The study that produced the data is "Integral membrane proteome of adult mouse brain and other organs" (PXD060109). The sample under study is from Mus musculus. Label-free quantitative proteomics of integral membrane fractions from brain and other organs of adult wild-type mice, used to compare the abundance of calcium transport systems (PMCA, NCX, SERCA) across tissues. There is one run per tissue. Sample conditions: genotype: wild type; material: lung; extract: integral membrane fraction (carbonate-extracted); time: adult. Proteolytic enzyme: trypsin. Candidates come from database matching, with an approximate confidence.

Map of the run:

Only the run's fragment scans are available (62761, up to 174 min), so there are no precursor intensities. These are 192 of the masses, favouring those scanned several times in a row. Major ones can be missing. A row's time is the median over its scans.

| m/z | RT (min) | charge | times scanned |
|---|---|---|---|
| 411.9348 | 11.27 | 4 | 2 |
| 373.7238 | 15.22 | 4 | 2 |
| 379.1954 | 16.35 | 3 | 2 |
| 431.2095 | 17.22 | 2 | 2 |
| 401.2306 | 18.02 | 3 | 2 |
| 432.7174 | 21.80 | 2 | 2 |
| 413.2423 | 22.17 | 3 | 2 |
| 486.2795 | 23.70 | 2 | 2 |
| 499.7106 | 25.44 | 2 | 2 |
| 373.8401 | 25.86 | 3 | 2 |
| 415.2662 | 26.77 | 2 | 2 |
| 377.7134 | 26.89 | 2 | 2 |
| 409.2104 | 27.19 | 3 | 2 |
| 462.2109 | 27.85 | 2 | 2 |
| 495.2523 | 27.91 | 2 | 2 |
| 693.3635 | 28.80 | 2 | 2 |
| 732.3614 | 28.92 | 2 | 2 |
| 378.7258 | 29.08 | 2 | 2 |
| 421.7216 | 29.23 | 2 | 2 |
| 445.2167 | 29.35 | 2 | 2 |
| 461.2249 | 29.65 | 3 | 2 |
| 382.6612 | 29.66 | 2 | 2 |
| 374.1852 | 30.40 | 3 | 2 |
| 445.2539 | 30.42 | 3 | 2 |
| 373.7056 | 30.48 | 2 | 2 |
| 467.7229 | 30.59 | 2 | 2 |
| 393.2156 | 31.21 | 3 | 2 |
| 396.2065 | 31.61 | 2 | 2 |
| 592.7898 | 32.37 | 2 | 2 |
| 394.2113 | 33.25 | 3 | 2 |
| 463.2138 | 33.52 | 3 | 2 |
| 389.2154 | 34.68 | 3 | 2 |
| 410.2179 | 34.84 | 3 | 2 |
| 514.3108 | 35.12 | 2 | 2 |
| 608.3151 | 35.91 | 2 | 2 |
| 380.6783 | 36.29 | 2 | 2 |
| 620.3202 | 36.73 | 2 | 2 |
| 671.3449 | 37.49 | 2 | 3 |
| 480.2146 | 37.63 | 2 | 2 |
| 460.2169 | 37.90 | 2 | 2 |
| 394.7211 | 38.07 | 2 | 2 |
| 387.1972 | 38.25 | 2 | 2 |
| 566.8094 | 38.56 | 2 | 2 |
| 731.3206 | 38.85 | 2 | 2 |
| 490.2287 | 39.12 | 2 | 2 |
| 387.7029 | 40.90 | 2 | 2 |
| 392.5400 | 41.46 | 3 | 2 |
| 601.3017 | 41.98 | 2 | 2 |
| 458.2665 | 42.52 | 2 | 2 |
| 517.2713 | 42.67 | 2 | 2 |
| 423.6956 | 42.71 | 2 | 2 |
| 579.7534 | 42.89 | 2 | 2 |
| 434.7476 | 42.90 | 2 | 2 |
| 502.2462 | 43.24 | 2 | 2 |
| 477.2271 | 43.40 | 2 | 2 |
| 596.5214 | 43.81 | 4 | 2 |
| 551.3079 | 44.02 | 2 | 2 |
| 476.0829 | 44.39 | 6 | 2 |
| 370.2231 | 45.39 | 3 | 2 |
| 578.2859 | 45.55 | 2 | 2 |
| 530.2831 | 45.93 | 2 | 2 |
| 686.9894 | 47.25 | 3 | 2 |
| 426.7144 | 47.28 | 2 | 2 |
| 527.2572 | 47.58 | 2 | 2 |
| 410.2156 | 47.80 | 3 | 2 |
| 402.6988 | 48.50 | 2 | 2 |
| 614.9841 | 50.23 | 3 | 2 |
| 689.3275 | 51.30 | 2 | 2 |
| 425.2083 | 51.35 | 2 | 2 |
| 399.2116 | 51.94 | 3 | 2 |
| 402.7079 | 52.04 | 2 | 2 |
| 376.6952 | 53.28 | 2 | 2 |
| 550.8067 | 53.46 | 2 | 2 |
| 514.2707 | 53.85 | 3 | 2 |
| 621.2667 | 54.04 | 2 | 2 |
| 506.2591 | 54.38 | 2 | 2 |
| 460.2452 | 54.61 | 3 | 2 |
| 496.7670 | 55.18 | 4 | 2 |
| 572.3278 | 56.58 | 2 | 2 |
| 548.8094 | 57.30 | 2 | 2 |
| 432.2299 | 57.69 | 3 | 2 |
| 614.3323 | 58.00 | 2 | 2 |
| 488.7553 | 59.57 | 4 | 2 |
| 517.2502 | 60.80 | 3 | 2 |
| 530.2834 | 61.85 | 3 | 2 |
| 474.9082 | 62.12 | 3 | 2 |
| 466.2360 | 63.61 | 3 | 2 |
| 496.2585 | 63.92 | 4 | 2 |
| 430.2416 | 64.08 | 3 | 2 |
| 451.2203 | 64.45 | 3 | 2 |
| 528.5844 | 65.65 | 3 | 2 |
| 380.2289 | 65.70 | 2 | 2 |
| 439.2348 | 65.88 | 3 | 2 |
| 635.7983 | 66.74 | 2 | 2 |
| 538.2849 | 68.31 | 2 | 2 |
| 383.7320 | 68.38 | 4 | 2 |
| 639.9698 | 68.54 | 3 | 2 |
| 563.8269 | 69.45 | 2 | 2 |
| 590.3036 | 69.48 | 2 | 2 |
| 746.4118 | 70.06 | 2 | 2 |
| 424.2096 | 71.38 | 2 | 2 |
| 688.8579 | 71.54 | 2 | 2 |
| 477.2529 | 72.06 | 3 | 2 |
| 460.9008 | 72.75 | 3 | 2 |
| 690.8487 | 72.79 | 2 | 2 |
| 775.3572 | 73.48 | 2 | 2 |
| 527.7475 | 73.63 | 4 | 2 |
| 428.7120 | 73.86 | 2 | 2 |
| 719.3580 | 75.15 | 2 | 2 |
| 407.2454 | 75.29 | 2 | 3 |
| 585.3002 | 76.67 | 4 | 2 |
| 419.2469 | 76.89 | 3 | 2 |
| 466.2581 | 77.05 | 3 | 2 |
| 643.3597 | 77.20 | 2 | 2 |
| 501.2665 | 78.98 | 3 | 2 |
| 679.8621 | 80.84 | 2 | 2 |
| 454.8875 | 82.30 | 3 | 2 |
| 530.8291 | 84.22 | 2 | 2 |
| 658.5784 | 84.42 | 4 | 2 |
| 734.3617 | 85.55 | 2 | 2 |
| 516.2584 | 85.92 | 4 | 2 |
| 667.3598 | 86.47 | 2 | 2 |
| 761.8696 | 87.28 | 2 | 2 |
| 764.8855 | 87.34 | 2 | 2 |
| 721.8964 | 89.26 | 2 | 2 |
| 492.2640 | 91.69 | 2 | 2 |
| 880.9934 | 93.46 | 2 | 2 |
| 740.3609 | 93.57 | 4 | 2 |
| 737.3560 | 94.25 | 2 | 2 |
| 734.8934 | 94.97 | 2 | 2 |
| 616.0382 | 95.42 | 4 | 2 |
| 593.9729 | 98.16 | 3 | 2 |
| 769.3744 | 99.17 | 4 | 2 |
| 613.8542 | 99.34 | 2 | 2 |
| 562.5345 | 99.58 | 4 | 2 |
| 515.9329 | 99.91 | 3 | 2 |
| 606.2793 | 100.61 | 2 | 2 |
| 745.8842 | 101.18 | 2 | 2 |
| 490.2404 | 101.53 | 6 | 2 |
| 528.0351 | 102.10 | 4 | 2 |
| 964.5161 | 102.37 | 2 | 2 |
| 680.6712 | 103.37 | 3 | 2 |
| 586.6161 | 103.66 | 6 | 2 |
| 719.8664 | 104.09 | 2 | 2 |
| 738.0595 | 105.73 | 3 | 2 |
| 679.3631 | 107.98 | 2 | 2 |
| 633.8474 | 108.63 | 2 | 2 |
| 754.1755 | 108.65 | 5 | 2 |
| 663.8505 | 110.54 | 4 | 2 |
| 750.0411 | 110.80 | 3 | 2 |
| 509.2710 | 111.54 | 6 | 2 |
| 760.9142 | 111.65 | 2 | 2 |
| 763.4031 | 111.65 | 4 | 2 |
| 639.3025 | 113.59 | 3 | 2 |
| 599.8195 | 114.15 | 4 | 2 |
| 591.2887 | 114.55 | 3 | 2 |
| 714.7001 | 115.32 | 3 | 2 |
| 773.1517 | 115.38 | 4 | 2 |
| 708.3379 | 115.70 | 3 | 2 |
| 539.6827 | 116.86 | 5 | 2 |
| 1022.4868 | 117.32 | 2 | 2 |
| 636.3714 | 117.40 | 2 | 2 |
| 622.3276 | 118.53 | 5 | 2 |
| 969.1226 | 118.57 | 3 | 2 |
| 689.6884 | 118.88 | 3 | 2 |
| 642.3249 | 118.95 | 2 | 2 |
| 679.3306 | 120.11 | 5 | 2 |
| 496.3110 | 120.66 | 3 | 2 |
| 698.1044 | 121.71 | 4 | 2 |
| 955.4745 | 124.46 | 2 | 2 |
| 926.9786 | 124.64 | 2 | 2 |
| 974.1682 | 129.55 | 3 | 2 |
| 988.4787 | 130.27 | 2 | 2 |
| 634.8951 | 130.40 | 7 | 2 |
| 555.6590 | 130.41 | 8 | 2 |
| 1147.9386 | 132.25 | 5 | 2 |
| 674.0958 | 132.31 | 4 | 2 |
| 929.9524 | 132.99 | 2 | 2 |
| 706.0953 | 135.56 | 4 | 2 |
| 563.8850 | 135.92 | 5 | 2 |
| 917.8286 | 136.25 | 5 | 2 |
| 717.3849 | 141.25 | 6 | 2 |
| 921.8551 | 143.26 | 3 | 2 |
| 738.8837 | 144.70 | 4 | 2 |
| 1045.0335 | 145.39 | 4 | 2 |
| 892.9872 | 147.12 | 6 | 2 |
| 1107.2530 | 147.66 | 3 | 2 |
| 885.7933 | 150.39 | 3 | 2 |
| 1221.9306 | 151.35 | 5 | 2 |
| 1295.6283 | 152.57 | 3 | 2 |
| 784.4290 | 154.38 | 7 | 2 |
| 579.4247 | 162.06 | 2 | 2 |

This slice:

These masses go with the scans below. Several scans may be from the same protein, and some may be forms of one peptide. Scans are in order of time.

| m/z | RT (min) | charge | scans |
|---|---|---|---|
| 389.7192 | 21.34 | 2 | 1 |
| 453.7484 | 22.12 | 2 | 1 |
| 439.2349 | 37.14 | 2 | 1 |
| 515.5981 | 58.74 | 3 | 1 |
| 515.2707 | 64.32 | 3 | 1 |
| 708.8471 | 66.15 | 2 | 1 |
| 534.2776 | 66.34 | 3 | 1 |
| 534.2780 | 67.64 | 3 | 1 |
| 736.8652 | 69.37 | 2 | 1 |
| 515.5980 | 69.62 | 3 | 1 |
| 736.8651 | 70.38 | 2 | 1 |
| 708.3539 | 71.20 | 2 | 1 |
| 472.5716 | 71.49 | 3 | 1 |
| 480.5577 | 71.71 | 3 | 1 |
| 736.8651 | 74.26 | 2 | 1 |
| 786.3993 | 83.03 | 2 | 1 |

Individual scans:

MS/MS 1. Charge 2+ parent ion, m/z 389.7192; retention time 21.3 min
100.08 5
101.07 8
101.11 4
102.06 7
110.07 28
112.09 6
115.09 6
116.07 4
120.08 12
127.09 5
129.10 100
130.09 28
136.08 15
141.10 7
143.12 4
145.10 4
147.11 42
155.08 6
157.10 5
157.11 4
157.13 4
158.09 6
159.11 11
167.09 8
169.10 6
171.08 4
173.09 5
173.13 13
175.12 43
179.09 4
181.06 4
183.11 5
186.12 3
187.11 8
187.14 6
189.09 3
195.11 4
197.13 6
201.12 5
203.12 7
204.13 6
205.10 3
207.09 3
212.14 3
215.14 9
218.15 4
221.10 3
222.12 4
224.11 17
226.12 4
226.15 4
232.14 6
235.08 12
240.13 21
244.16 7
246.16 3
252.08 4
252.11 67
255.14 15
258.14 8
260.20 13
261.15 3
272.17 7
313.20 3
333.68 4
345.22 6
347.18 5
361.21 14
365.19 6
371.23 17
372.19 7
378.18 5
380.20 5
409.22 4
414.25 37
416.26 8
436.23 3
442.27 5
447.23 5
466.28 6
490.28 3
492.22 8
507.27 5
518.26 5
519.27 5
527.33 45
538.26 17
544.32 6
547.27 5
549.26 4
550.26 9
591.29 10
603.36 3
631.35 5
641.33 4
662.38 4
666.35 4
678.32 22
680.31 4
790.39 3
Top hit: GGHIAAPR - very strong
Peak annotations:
110.07 → Imm-H
112.09 → Imm-R-NH3
157.11 → y1-H2O
158.09 → y1-NH3
175.12 → y1
224.11 → a3
240.13 → int(AAP)
252.11 → b3
255.14 → y2-NH3
272.17 → y2
347.18 → b4-H2O
361.21 → y7^2
365.19 → b4
414.25 → y4
436.23 → b5
507.27 → b6
527.33 → y5

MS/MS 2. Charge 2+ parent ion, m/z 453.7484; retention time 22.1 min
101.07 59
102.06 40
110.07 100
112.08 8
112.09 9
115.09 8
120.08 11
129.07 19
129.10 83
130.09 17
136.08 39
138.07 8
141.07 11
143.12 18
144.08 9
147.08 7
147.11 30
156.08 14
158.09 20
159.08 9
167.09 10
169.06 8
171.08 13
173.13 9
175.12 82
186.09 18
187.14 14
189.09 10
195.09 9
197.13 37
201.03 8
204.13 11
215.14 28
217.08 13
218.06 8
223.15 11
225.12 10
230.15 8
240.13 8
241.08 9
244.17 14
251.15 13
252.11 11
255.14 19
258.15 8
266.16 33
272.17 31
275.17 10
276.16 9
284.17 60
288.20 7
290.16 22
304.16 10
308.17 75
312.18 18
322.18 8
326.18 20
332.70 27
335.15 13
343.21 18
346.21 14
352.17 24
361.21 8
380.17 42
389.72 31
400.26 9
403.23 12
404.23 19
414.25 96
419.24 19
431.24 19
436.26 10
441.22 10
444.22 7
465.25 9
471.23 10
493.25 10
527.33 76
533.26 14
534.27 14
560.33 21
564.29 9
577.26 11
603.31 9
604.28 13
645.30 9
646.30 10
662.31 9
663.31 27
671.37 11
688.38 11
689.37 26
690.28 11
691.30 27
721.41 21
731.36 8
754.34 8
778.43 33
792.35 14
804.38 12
Compared with scan 1, the neutral mass is about 128.06 Da heavier. Shared peaks include that scan's y1, y2, y4, y5 and y7^2. Shifted by that mass: scan 1's b3 to 380.17 (b4 here), b4 to 493.25 (b5 here), b5 to 564.29 (b6 here).
Top hit: (cam)-AGGHIAAPR - strong
Peak annotations:
101.07 → a1
110.07 → Imm-H
112.09 → Imm-R-NH3
129.07 → b1
158.09 → a2
175.12 → y1
186.09 → b2
240.13 → int(AAP)
252.11 → int(GGH)
255.14 → y2-NH3
272.17 → y2
308.17 → int(GHI)
326.18 → y3-NH3
332.70 → y6^2
343.21 → y3
352.17 → a4
361.21 → y7^2
380.17 → b4
389.72 → y8^2
414.25 → y4
465.25 → a5
493.25 → b5
527.33 → y5
564.29 → b6
721.41 → y7
778.43 → y8

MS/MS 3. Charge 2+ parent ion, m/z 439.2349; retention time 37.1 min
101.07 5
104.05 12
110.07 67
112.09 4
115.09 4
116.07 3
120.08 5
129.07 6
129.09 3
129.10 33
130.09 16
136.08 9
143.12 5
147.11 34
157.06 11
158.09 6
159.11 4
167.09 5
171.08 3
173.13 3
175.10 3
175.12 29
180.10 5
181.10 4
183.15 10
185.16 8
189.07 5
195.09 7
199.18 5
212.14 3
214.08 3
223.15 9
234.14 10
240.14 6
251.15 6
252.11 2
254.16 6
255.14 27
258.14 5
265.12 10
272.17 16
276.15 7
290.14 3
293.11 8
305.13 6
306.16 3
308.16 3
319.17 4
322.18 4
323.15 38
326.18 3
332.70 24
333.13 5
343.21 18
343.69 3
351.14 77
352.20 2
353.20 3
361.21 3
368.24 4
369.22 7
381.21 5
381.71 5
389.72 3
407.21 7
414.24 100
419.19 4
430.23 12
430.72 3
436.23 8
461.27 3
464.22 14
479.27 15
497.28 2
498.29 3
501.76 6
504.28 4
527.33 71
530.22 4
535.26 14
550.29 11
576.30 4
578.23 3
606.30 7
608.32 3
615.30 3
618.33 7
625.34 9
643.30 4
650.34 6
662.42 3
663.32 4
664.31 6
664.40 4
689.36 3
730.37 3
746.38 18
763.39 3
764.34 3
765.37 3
Compared with scan 2, the neutral mass is about 29.03 Da lighter. Shared peaks include scan 2's y1, y2, y3, y4, y5, y6^2, y7^2 and y8^2. Shifted by that mass: scan 2's b2 to 157.06, b4 to 351.14, b5 to 464.22, b6 to 535.26.
Top hit: (fo)-AGGHIAAPR - strong
Peak annotations:
110.07 → Imm-H
112.09 → Imm-R-NH3
129.07 → a2
157.06 → b2
158.09 → y1-NH3
167.09 → int(GH-CO)
175.12 → y1
195.09 → int(GH)
214.08 → b3
223.15 → int(HI-CO)
251.15 → int(HI)
252.11 → int(GGH)
254.16 → y2-H2O
255.14 → y2-NH3
272.17 → y2
323.15 → a4
326.18 → y3-NH3
332.70 → y6^2
333.13 → b4-H2O
343.21 → y3
351.14 → b4
361.21 → y7^2
381.21 → y8-NH3^2
389.72 → y8^2
414.24 → y4
430.23 → p-H2O^2
430.72 → p-NH3^2
436.23 → a5
464.22 → b5
527.33 → y5
535.26 → b6
606.30 → b7

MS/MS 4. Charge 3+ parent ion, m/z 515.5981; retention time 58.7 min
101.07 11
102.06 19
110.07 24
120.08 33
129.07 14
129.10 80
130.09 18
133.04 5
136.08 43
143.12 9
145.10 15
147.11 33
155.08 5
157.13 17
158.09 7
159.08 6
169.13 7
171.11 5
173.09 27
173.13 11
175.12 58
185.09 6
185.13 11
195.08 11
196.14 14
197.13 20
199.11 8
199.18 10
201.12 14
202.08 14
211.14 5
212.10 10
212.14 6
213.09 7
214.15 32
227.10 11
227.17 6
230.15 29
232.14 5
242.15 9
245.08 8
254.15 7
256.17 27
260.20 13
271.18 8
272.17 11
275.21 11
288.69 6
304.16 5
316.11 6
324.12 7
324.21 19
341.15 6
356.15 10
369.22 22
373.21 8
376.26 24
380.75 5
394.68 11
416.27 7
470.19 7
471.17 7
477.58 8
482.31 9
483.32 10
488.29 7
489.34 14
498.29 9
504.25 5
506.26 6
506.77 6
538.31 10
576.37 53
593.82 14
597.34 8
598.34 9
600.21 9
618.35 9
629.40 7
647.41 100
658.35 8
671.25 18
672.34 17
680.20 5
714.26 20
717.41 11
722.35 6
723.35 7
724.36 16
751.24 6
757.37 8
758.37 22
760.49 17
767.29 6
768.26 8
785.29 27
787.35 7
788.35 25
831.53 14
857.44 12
Top hit: NPEEN(deam)EAIASITKK - strong or N(deam)PEENEAIASITKK - very weak
Peak annotations (best match):
102.06 → Imm-E
129.10 → y1-H2O
130.09 → y1-NH3
147.11 → y1
195.08 → b2-NH3
212.10 → b2
256.17 → int(AIA)
275.21 → y2
288.69 → y5^2
316.11 → int(N(deam)EA)
324.12 → b3-NH3
324.21 → y6^2
341.15 → b3
356.15 → int(PEE)
373.21 → int(ASIT)
376.26 → y3
380.75 → y7^2
416.27 → y8^2
470.19 → b4
471.17 → int(PEEN(deam))
477.58 → y13^3
489.34 → y4
538.31 → y10^2
576.37 → y5
593.82 → y11-H2O^2
600.21 → int(PEEN(deam)E)
629.40 → y6-H2O
647.41 → y6
671.25 → int(PEEN(deam)EA)
714.26 → b6
760.49 → y7
767.29 → b7-H2O
768.26 → b7-NH3
785.29 → b7
831.53 → y8

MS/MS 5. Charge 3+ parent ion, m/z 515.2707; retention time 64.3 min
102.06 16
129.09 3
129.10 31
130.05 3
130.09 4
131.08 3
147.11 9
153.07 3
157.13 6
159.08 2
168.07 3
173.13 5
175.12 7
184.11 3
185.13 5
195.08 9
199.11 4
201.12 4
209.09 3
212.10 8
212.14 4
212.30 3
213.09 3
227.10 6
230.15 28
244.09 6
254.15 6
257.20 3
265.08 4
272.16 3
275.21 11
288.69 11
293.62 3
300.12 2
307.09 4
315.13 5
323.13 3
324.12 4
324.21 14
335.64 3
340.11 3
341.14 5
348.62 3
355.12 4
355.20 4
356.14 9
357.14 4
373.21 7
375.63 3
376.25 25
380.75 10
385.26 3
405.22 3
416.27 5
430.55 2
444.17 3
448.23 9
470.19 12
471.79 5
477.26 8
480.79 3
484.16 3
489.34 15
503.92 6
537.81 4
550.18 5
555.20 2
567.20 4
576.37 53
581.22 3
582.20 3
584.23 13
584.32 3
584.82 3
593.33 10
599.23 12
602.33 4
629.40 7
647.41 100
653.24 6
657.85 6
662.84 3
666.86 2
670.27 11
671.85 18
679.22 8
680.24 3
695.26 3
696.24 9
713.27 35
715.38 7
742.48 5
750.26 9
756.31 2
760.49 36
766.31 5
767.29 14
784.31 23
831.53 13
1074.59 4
Compared with scan 4, this peptide measures about 0.98 Da lighter. The peaks in common include that scan's y5, y5^2, y6, y6^2, y7, y7^2, y8 and y8^2. Shifted by that mass, divided by the ion's charge: scan 4's b6 to 713.27, b7 to 784.31, y10^2 to 537.81, y13^3 to 477.26.
Top hit: NPEENEAIASITKK - very strong
Peak annotations:
102.06 → Imm-E
129.10 → y1-H2O
130.09 → y1-NH3
131.08 → int(AS-CO)
147.11 → y1
157.13 → int(AI-CO)
159.08 → int(AS)
173.13 → int(SI-CO)
184.11 → a2
185.13 → int(AI)
195.08 → b2-NH3
199.11 → int(PE-CO)
201.12 → int(SI)
209.09 → int(PE-H2O)
212.10 → b2
212.14 → int(TK-H2O)
227.10 → int(PE)
230.15 → int(TK)
244.09 → int(EN)
257.20 → y2-H2O
275.21 → y2
288.69 → y5^2
315.13 → int(NEA)
323.13 → b3-H2O
324.12 → b3-NH3
324.21 → y6^2
341.14 → b3
356.14 → int(PEE)
373.21 → int(ASIT)
376.25 → y3
380.75 → y7^2
416.27 → y8^2
444.17 → int(ENEA)
470.19 → b4
471.79 → y9-H2O^2
477.26 → y13^3
480.79 → y9^2
489.34 → y4
537.81 → y10^2
567.20 → b5-NH3
576.37 → y5
584.23 → b5
593.33 → y11-H2O^2
599.23 → int(PEENE)
602.33 → y11^2
629.40 → y6-H2O
647.41 → y6
657.85 → y12-H2O^2
666.86 → y12^2
670.27 → int(PEENEA)
695.26 → b6-H2O
696.24 → b6-NH3
713.27 → b6
715.38 → y13^2
742.48 → y7-H2O
756.31 → a7
760.49 → y7
766.31 → b7-H2O
767.29 → b7-NH3
784.31 → b7
831.53 → y8

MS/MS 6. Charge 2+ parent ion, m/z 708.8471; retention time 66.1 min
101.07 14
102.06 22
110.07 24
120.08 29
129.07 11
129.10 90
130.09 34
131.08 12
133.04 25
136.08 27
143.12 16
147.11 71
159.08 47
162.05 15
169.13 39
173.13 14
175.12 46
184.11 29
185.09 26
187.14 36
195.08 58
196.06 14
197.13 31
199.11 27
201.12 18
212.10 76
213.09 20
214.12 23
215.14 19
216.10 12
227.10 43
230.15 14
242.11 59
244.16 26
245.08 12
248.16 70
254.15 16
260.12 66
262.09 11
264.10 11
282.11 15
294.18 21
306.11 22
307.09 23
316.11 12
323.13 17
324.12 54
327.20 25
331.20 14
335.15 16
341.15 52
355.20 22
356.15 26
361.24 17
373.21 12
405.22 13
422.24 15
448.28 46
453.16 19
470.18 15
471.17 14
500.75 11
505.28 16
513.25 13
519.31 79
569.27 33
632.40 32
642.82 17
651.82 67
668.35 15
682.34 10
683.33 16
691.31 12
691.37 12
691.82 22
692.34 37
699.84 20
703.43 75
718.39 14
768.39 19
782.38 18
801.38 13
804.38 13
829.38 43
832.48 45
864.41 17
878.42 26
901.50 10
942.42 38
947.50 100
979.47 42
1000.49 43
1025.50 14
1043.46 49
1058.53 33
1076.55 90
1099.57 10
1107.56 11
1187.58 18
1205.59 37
Compared with scan 4, this peptide measures about 128.09 Da lighter. Recurring here: scan 4's b2, b3, b4 and y1. Moved by the same mass: that scan's y3 to 248.16 (y2 here), y4 to 361.24 (y3 here), y5 to 448.28 (y4 here), y6 to 519.31 (y5 here), y7 to 632.40 (y6 here).
Top hit: NPEEN(deam)EAIASITK - very strong
Peak annotations:
102.06 → Imm-E
129.10 → y1-H2O
130.09 → y1-NH3
131.08 → int(AS-CO)
147.11 → y1
159.08 → int(AS)
173.13 → int(SI-CO)
184.11 → a2
187.14 → int(IT-CO)
195.08 → b2-NH3
197.13 → int(IT-H2O)
199.11 → int(PE-CO)
201.12 → int(SI)
212.10 → b2
215.14 → int(IT)
227.10 → int(PE)
230.15 → y2-H2O
245.08 → int(EN(deam))
248.16 → y2
316.11 → int(N(deam)EA)
323.13 → b3-H2O
324.12 → b3-NH3
341.15 → b3
356.15 → int(PEE)
361.24 → y3
373.21 → int(ASIT)
448.28 → y4
453.16 → b4-NH3
470.18 → b4
519.31 → y5
632.40 → y6
642.82 → y12-H2O^2
651.82 → y12^2
699.84 → p-H2O^2
703.43 → y7
832.48 → y8
947.50 → y9
1058.53 → y10-H2O
1076.55 → y10
1187.58 → y11-H2O
1205.59 → y11

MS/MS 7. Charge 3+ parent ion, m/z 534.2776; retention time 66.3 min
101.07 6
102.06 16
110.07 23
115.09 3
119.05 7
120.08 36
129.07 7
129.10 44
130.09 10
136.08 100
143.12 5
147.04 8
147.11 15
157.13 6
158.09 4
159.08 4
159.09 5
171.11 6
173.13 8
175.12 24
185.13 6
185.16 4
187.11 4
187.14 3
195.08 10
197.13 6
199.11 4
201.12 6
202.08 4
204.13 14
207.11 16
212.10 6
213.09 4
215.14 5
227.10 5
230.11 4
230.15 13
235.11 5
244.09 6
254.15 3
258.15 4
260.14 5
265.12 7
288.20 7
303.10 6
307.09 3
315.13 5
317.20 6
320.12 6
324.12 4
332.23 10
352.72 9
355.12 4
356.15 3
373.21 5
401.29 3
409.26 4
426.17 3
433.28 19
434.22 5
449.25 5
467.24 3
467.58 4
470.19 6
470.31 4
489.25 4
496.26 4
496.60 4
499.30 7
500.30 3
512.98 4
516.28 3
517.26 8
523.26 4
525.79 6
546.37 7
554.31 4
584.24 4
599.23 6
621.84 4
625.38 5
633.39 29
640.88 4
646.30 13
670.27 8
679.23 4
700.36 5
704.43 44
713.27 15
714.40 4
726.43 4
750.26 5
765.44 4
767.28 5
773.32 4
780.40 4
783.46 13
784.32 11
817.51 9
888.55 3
Compared with scan 5, the neutral mass is about 57.02 Da heavier. The peaks in common include scan 5's b2, b4, b5, b6, b7 and y1. Shifted by that mass, divided by the ion's charge: that scan's y2 to 332.23, y3 to 433.28, y4 to 546.37, y5 to 633.39, y5^2 to 317.20.
Top hit: NPEENEAIASITK(cam)K - moderate
Peak annotations:
102.06 → Imm-E
129.10 → y1-H2O
130.09 → y1-NH3
147.11 → y1
195.08 → b2-NH3
212.10 → b2
315.13 → int(NEA)
317.20 → y5^2
324.12 → b3-NH3
332.23 → y2
352.72 → y6^2
356.15 → int(PEE)
373.21 → int(ASIT)
409.26 → y7^2
433.28 → y3
470.19 → b4
496.26 → y13^3
496.60 → y13^3 M+1
500.30 → y9-H2O^2
546.37 → y4
584.24 → b5
599.23 → int(PEENE)
621.84 → y11-H2O^2
633.39 → y5
670.27 → int(PEENEA)
704.43 → y6
713.27 → b6
767.28 → b7-NH3
784.32 → b7
817.51 → y7
888.55 → y8

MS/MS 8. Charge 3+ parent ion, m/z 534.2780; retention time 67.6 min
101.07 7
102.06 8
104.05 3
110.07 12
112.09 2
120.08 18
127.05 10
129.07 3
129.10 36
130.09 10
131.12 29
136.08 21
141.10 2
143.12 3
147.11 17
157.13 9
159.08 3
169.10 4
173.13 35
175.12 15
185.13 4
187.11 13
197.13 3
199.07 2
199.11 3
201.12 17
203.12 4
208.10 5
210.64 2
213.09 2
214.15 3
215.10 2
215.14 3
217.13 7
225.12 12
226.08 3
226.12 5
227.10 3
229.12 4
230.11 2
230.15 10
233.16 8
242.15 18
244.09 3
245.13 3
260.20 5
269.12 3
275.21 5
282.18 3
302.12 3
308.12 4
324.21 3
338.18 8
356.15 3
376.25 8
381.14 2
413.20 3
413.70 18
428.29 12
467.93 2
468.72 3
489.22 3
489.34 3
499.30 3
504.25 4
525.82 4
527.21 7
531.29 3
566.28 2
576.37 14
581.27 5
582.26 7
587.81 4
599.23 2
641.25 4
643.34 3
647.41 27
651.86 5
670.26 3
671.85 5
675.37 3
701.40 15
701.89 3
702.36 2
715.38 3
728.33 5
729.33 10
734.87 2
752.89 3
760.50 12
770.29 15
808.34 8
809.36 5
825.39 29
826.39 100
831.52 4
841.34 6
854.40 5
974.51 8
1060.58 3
Against scan 5, the neutral mass is about 57.02 Da heavier. Recurring here: scan 5's y3, y4, y5, y6, y6^2, y7, y8 and y13^2. Moved by the same mass: that scan's b2 to 269.12, b4 to 527.21, b5 to 641.25, b6 to 770.29, b7 to 841.34.
Top hit: (cam)-NPEENEAIASITKK - strong
Peak annotations:
102.06 → Imm-E
129.10 → y1-H2O
130.09 → y1-NH3
147.11 → y1
269.12 → b2
275.21 → y2
324.21 → y6^2
376.25 → y3
381.14 → b3-NH3
489.34 → y4
527.21 → b4
576.37 → y5
641.25 → b5
647.41 → y6
715.38 → y13^2
760.50 → y7
770.29 → b6
831.52 → y8
841.34 → b7

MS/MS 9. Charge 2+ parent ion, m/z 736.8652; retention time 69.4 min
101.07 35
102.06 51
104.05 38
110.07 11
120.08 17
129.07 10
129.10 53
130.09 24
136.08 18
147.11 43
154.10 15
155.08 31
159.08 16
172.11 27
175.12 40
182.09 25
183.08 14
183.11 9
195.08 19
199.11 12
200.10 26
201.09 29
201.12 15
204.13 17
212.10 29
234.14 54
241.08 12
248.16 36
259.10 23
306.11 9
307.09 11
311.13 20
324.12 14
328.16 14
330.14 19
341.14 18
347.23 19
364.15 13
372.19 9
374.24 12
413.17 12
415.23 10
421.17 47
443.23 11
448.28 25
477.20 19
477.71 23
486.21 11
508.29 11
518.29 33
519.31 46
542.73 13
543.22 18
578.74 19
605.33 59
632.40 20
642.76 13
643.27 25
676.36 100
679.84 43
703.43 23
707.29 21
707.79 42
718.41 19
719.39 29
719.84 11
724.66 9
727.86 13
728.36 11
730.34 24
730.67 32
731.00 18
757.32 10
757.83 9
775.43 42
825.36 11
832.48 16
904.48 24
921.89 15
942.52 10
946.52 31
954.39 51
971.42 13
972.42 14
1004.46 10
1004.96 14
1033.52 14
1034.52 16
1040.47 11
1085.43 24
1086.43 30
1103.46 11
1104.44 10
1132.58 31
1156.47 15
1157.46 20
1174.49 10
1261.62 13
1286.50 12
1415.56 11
Relative to scan 6, this peptide measures about 56.04 Da heavier. The peaks in common include that scan's b3, y1, y2, y4, y5, y6, y7 and y8. Moved by the same mass, divided by the ion's charge: scan 6's y10 to 1132.58, y11 to 1261.62, y12^2 to 679.84.
Top hit: NPEE(cam)NEAIASITK - strong
Peak annotations:
102.06 → Imm-E
129.10 → y1-H2O
130.09 → y1-NH3
147.11 → y1
195.08 → b2-NH3
212.10 → b2
248.16 → y2
324.12 → b3-NH3
341.14 → b3
448.28 → y4
519.31 → y5
632.40 → y6
679.84 → y12^2
703.43 → y7
727.86 → p-H2O^2
728.36 → p-NH3^2
832.48 → y8
946.52 → y9
1132.58 → y10
1261.62 → y11

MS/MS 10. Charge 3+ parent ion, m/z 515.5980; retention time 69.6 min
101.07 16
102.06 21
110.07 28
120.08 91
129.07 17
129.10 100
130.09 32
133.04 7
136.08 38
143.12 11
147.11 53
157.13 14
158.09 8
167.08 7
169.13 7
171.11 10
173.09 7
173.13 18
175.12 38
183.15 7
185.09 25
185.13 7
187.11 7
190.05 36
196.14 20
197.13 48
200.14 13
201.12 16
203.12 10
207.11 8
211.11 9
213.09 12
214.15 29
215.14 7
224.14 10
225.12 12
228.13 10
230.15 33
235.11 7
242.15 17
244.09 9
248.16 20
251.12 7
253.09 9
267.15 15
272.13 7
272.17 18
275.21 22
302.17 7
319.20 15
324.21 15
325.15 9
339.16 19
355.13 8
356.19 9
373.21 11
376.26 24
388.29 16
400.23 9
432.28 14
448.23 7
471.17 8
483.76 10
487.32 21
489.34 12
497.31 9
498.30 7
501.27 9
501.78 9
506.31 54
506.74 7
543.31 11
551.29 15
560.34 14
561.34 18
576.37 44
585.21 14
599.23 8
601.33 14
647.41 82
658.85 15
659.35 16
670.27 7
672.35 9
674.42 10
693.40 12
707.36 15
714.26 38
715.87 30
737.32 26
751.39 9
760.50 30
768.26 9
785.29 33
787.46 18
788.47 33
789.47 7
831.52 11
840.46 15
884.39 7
The same precursor as scan 4, but 11 min later. A modification may sit on another residue here, which would move the fragments between the two sites. The peaks in common include that scan's y2, y3, y4, y5, y6, y6^2, y7 and y8.
Top hit: N(deam)PEENEAIASITKK - strong or NPEEN(deam)EAIASITKK - very weak
Peak annotations (best match):
102.06 → Imm-E
129.10 → y1-H2O
130.09 → y1-NH3
147.11 → y1
185.09 → a2
213.09 → b2
275.21 → y2
302.17 → int(SIT)
324.21 → y6^2
373.21 → int(ASIT)
376.26 → y3
471.17 → b4
489.34 → y4
576.37 → y5
585.21 → b5
599.23 → int(PEENE)
647.41 → y6
670.27 → int(PEENEA)
714.26 → b6
760.50 → y7
768.26 → b7-NH3
785.29 → b7
831.52 → y8

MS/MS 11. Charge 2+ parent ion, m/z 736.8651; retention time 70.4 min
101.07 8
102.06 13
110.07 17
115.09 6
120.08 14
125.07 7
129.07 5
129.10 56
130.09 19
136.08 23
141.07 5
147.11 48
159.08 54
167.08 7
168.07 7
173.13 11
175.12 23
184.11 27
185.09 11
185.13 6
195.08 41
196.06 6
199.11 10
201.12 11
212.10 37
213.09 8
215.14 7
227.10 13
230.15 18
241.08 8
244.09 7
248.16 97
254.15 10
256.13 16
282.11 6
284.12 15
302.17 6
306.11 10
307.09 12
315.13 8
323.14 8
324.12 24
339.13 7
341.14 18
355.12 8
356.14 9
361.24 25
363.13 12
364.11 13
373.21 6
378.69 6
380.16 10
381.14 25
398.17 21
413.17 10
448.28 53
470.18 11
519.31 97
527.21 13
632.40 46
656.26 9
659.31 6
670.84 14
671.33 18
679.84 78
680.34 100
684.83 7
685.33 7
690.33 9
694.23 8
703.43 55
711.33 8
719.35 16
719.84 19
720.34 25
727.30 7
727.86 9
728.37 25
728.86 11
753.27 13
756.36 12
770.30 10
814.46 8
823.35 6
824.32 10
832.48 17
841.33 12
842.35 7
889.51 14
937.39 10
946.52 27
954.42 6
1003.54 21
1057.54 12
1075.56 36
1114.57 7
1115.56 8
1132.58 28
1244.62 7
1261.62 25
The same precursor as scan 9. The peaks in common include scan 9's y5, y6, y7, y8, y9, y10, y11 and y12^2.
Top hit: NPEE(cam)NEAIASITK - moderate or NPE(cam)ENEAIASITK - very weak
Peak annotations (best match):
102.06 → Imm-E
129.10 → y1-H2O
130.09 → y1-NH3
141.07 → int(AS-H2O)
147.11 → y1
159.08 → int(AS)
173.13 → int(SI-CO)
184.11 → a2
185.13 → int(AI)
195.08 → b2-NH3
199.11 → int(PE-CO)
201.12 → int(SI)
212.10 → b2
215.14 → int(IT)
227.10 → int(PE)
230.15 → y2-H2O
244.09 → int(NE)
248.16 → y2
302.17 → int(SIT)
315.13 → int(NEA)
323.14 → b3-H2O
324.12 → b3-NH3
341.14 → b3
361.24 → y3
373.21 → int(ASIT)
413.17 → int(PEE(cam))
448.28 → y4
519.31 → y5
527.21 → b4
632.40 → y6
670.84 → y12-H2O^2
671.33 → y12-NH3^2
679.84 → y12^2
680.34 → y12^2 M+1
703.43 → y7
727.86 → p-H2O^2
753.27 → b6-NH3
814.46 → y8-H2O
832.48 → y8
841.33 → b7
937.39 → b8-NH3
946.52 → y9
954.42 → b8
1114.57 → y10-H2O
1115.56 → y10-NH3
1132.58 → y10
1261.62 → y11

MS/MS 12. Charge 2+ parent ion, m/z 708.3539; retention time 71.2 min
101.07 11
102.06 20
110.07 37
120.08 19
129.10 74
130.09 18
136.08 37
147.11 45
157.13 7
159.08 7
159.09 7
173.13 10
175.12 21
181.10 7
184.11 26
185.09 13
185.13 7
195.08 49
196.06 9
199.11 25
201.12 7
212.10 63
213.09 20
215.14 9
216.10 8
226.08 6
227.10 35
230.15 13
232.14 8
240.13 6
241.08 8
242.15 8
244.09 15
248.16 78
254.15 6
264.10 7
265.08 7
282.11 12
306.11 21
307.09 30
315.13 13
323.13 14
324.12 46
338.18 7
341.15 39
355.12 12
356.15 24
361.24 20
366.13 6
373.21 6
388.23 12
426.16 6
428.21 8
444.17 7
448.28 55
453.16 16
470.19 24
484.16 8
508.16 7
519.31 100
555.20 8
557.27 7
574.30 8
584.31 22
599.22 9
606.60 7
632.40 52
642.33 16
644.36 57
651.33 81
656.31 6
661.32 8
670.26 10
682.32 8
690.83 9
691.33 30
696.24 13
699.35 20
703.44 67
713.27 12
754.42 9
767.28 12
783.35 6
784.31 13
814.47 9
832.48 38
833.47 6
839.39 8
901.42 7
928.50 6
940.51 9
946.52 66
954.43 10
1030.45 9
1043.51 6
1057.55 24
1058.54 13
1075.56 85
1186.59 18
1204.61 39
Relative to scan 9, this peptide measures about 57.02 Da lighter. The peaks in common include scan 9's y1, y2, y4, y5, y6, y7, y8 and y9. Shifted by that mass, divided by the ion's charge: that scan's y10 to 1075.56, y11 to 1204.61, y12^2 to 651.33.
Top hit: NPEENEAIASITK - very strong
Peak annotations:
102.06 → Imm-E
129.10 → y1-H2O
130.09 → y1-NH3
147.11 → y1
157.13 → int(AI-CO)
159.08 → int(AS)
173.13 → int(SI-CO)
184.11 → a2
185.13 → int(AI)
195.08 → b2-NH3
199.11 → int(PE-CO)
201.12 → int(SI)
212.10 → b2
215.14 → int(IT)
216.10 → int(EN-CO)
226.08 → int(EN-H2O)
227.10 → int(PE)
230.15 → y2-H2O
244.09 → int(EN)
248.16 → y2
315.13 → int(NEA)
323.13 → b3-H2O
324.12 → b3-NH3
341.15 → b3
356.15 → int(PEE)
361.24 → y3
373.21 → int(ASIT)
428.21 → int(NEAI)
448.28 → y4
453.16 → b4-NH3
470.19 → b4
519.31 → y5
632.40 → y6
642.33 → y12-H2O^2
651.33 → y12^2
696.24 → b6-NH3
699.35 → p-H2O^2
703.44 → y7
713.27 → b6
767.28 → b7-NH3
784.31 → b7
814.47 → y8-H2O
832.48 → y8
946.52 → y9
1057.55 → y10-H2O
1058.54 → y10-NH3
1075.56 → y10
1186.59 → y11-H2O
1204.61 → y11

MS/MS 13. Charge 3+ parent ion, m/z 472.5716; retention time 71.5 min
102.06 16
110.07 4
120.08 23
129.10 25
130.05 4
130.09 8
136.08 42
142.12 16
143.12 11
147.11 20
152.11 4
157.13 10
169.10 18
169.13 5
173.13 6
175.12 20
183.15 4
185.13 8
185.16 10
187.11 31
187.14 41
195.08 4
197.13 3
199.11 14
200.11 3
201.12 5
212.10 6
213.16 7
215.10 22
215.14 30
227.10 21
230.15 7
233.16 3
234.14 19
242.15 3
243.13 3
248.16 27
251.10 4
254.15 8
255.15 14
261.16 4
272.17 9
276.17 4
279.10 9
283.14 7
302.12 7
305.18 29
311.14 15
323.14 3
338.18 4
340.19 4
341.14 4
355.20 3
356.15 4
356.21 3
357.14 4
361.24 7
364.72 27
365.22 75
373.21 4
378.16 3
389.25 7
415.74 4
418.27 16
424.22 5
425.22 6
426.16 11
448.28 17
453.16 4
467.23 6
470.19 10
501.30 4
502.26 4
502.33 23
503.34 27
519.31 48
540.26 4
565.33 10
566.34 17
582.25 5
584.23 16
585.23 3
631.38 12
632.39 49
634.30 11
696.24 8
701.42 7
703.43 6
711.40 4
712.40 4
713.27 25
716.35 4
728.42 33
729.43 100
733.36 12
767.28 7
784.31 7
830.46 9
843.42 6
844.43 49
Same neutral mass as scan 12, in a different charge state and at about the same time. Shared peaks include that scan's b7, y1, y2, y3, y4, y5, y6 and y7.
Top hit: NPEENEAIASITK - very strong
Peak annotations:
102.06 → Imm-E
129.10 → y1-H2O
130.09 → y1-NH3
147.11 → y1
195.08 → b2-NH3
212.10 → b2
230.15 → y2-H2O
248.16 → y2
323.14 → b3-H2O
341.14 → b3
356.15 → int(PEE)
361.24 → y3
373.21 → int(ASIT)
448.28 → y4
453.16 → b4-NH3
470.19 → b4
501.30 → y5-H2O
519.31 → y5
584.23 → b5
632.39 → y6
696.24 → b6-NH3
703.43 → y7
713.27 → b6
767.28 → b7-NH3
784.31 → b7
Likely interfering peptide: VDYFIASK (2+), giving b2 215.10, y2 234.14, y3 305.18, b3 378.16, y4 418.27, y5 565.33, y7 843.42

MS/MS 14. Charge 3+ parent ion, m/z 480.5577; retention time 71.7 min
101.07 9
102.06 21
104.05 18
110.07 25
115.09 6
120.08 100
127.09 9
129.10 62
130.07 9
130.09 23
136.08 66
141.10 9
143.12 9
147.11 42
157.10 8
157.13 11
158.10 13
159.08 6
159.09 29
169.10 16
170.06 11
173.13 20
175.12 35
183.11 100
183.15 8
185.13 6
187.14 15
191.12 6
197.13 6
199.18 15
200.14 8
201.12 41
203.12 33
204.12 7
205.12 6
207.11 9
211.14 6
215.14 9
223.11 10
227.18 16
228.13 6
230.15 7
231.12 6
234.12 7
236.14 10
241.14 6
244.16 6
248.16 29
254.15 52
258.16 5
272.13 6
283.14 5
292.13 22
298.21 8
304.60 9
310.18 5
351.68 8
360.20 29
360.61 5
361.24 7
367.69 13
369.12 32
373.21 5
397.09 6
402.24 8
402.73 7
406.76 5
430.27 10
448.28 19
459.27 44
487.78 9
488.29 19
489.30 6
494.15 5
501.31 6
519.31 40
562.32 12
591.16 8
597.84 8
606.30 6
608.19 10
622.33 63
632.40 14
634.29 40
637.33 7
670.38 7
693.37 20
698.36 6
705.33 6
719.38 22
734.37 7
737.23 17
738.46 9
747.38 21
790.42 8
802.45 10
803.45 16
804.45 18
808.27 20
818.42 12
Relative to scan 12, this peptide measures about 23.96 Da heavier. The peaks in common include that scan's y1, y2, y3, y4, y5 and y6. Moved by the same mass: that scan's b4 to 494.15, b6 to 737.23, b7 to 808.27.
Top hit: NPEENEAIASITK, carrying an aluminium ion in place of three protons (+23.958 Da) at an undetermined site - strong
Peak annotations:
102.06 → Imm-E
129.10 → y1-H2O
130.09 → y1-NH3
147.11 → y1
230.15 → y2-H2O
248.16 → y2
361.24 → y3
430.27 → y4-H2O
448.28 → y4
494.15 → b4
501.31 → y5-H2O
519.31 → y5
591.16 → b5-NH3
608.19 → b5
632.40 → y6
737.23 → b6
808.27 → b7

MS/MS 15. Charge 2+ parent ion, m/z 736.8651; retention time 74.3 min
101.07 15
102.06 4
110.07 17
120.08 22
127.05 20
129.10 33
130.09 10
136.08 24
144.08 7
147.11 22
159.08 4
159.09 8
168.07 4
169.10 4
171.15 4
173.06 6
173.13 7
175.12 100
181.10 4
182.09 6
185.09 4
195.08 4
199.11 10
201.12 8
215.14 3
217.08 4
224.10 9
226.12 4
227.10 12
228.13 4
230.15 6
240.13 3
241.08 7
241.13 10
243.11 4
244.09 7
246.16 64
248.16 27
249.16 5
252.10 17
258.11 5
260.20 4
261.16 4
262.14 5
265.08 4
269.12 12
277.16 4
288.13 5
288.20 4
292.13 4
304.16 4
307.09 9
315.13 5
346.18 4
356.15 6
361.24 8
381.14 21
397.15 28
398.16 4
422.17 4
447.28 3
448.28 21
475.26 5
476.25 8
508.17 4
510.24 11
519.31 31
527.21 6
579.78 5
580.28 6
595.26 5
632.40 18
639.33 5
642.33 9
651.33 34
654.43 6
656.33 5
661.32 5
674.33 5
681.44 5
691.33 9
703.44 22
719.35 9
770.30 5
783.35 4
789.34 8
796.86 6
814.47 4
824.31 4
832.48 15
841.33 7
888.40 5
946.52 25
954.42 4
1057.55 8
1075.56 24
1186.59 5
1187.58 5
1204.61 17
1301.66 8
The same precursor as scan 9, but 5 min later. A modification may sit on another residue here, which would move the fragments between the two sites. The peaks in common include that scan's y1, y2, y4, y5, y6, y7, y8 and y9.
Top hit: (cam)-NPEENEAIASITK - moderate
Peak annotations:
102.06 → Imm-E
129.10 → y1-H2O
130.09 → y1-NH3
144.08 → a1
147.11 → y1
230.15 → y2-H2O
241.13 → a2
248.16 → y2
252.10 → b2-NH3
269.12 → b2
315.13 → int(NEA)
356.15 → int(PEE)
361.24 → y3
381.14 → b3-NH3
398.16 → b3
448.28 → y4
519.31 → y5
527.21 → b4
632.40 → y6
642.33 → y12-H2O^2
651.33 → y12^2
703.44 → y7
770.30 → b6
814.47 → y8-H2O
824.31 → b7-NH3
832.48 → y8
841.33 → b7
946.52 → y9
954.42 → b8
1057.55 → y10-H2O
1075.56 → y10
1186.59 → y11-H2O
1187.58 → y11-NH3
1204.61 → y11
1301.66 → y12

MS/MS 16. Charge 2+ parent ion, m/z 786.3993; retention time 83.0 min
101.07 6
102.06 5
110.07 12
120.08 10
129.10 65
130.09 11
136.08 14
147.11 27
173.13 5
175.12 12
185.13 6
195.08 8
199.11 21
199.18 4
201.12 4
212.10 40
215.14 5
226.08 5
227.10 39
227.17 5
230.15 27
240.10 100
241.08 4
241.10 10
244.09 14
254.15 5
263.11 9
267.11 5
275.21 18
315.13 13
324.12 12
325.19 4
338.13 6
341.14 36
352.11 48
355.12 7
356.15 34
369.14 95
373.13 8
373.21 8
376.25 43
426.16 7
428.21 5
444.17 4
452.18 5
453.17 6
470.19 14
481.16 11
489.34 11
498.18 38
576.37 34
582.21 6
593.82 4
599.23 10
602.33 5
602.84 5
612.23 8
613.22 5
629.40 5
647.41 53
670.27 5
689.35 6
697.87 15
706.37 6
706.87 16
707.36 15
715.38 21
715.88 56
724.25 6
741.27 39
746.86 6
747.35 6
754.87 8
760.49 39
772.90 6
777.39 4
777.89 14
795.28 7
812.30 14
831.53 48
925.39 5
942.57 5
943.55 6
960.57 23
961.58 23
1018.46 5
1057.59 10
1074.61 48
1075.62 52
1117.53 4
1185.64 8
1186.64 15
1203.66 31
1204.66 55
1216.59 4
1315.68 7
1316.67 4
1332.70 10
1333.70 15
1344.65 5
Compared with scan 5, the neutral mass is about 27.99 Da heavier. The peaks in common include scan 5's y3, y4, y5, y6, y7, y8, y11^2 and y13^2. Shifted by that mass: scan 5's b2 to 240.10, b3 to 369.14, b4 to 498.18, b5 to 612.23, b6 to 741.27.
Top hit: (fo)-NPEENEAIASITKK - strong
Peak annotations:
102.06 → Imm-E
129.10 → y1-H2O
130.09 → y1-NH3
147.11 → y1
173.13 → int(SI-CO)
185.13 → int(AI)
199.11 → int(PE-CO)
201.12 → int(SI)
212.10 → a2
215.14 → int(IT)
226.08 → int(EN-H2O)
227.10 → int(PE)
230.15 → int(TK)
240.10 → b2
244.09 → int(EN)
275.21 → y2
315.13 → int(NEA)
338.13 → int(PEE-H2O)
341.14 → a3
352.11 → b3-NH3
355.12 → int(EEN-H2O)
356.15 → int(PEE)
369.14 → b3
373.13 → int(EEN)
373.21 → int(ASIT)
376.25 → y3
428.21 → int(NEAI)
444.17 → int(ENEA)
470.19 → a4
481.16 → b4-NH3
489.34 → y4
498.18 → b4
576.37 → y5
593.82 → y11-NH3^2
599.23 → int(PEENE)
602.33 → y11^2
612.23 → b5
629.40 → y6-H2O
647.41 → y6
670.27 → int(PEENEA)
706.37 → y13-H2O^2
715.38 → y13^2
724.25 → b6-NH3
741.27 → b6
760.49 → y7
777.39 → p-H2O^2
777.89 → p-NH3^2
795.28 → b7-NH3
831.53 → y8
925.39 → b8
942.57 → y9-H2O
943.55 → y9-NH3
960.57 → y9
961.58 → y9 M+1
1057.59 → y10-NH3
1074.61 → y10
1075.62 → y10 M+1
1185.64 → y11-H2O
1203.66 → y11
1315.68 → y12-NH3
1332.70 → y12
1333.70 → y12 M+1

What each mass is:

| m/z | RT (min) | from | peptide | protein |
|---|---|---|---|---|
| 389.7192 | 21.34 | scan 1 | GGHIAAPR | Sftpa1 |
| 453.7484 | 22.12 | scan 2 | (cam)-AGGHIAAPR | Sftpa1 |
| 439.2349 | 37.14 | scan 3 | (fo)-AGGHIAAPR | Sftpa1 |
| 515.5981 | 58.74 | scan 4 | NPEEN(deam)EAIASITKK (site uncertain) | Sftpa1 |
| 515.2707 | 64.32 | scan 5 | NPEENEAIASITKK | Sftpa1 |
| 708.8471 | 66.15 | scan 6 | NPEEN(deam)EAIASITK | Sftpa1 |
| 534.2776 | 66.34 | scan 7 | NPEENEAIASITK(cam)K (uncertain) | Sftpa1, if the peptide is right |
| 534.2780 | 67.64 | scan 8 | (cam)-NPEENEAIASITKK | Sftpa1 |
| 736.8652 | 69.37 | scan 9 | NPEE(cam)NEAIASITK | Sftpa1 |
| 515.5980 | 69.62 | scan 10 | N(deam)PEENEAIASITKK (site uncertain) | Sftpa1 |
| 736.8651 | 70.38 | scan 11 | NPEE(cam)NEAIASITK (uncertain) | Sftpa1, if the peptide is right |
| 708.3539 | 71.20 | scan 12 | NPEENEAIASITK | Sftpa1 |
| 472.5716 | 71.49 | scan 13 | NPEENEAIASITK | Sftpa1 |
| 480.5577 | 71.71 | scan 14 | NPEENEAIASITK, carrying an aluminium ion in place of three protons (+23.958 Da) at an undetermined site | Sftpa1 |
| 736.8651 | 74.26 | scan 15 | (cam)-NPEENEAIASITK (uncertain) | Sftpa1, if the peptide is right |
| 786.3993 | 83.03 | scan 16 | (fo)-NPEENEAIASITKK | Sftpa1 |

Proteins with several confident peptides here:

- Scans 1, 2, 3, 4, 5, 6, 8, 9, 10, 12, 13, 14 and 16: 4 peptides of Pulmonary surfactant-associated protein A (Sftpa1, P35242). These scans cover residues 158-180 of its 248 residues. Scans 7, 11 and 15 may belong here too.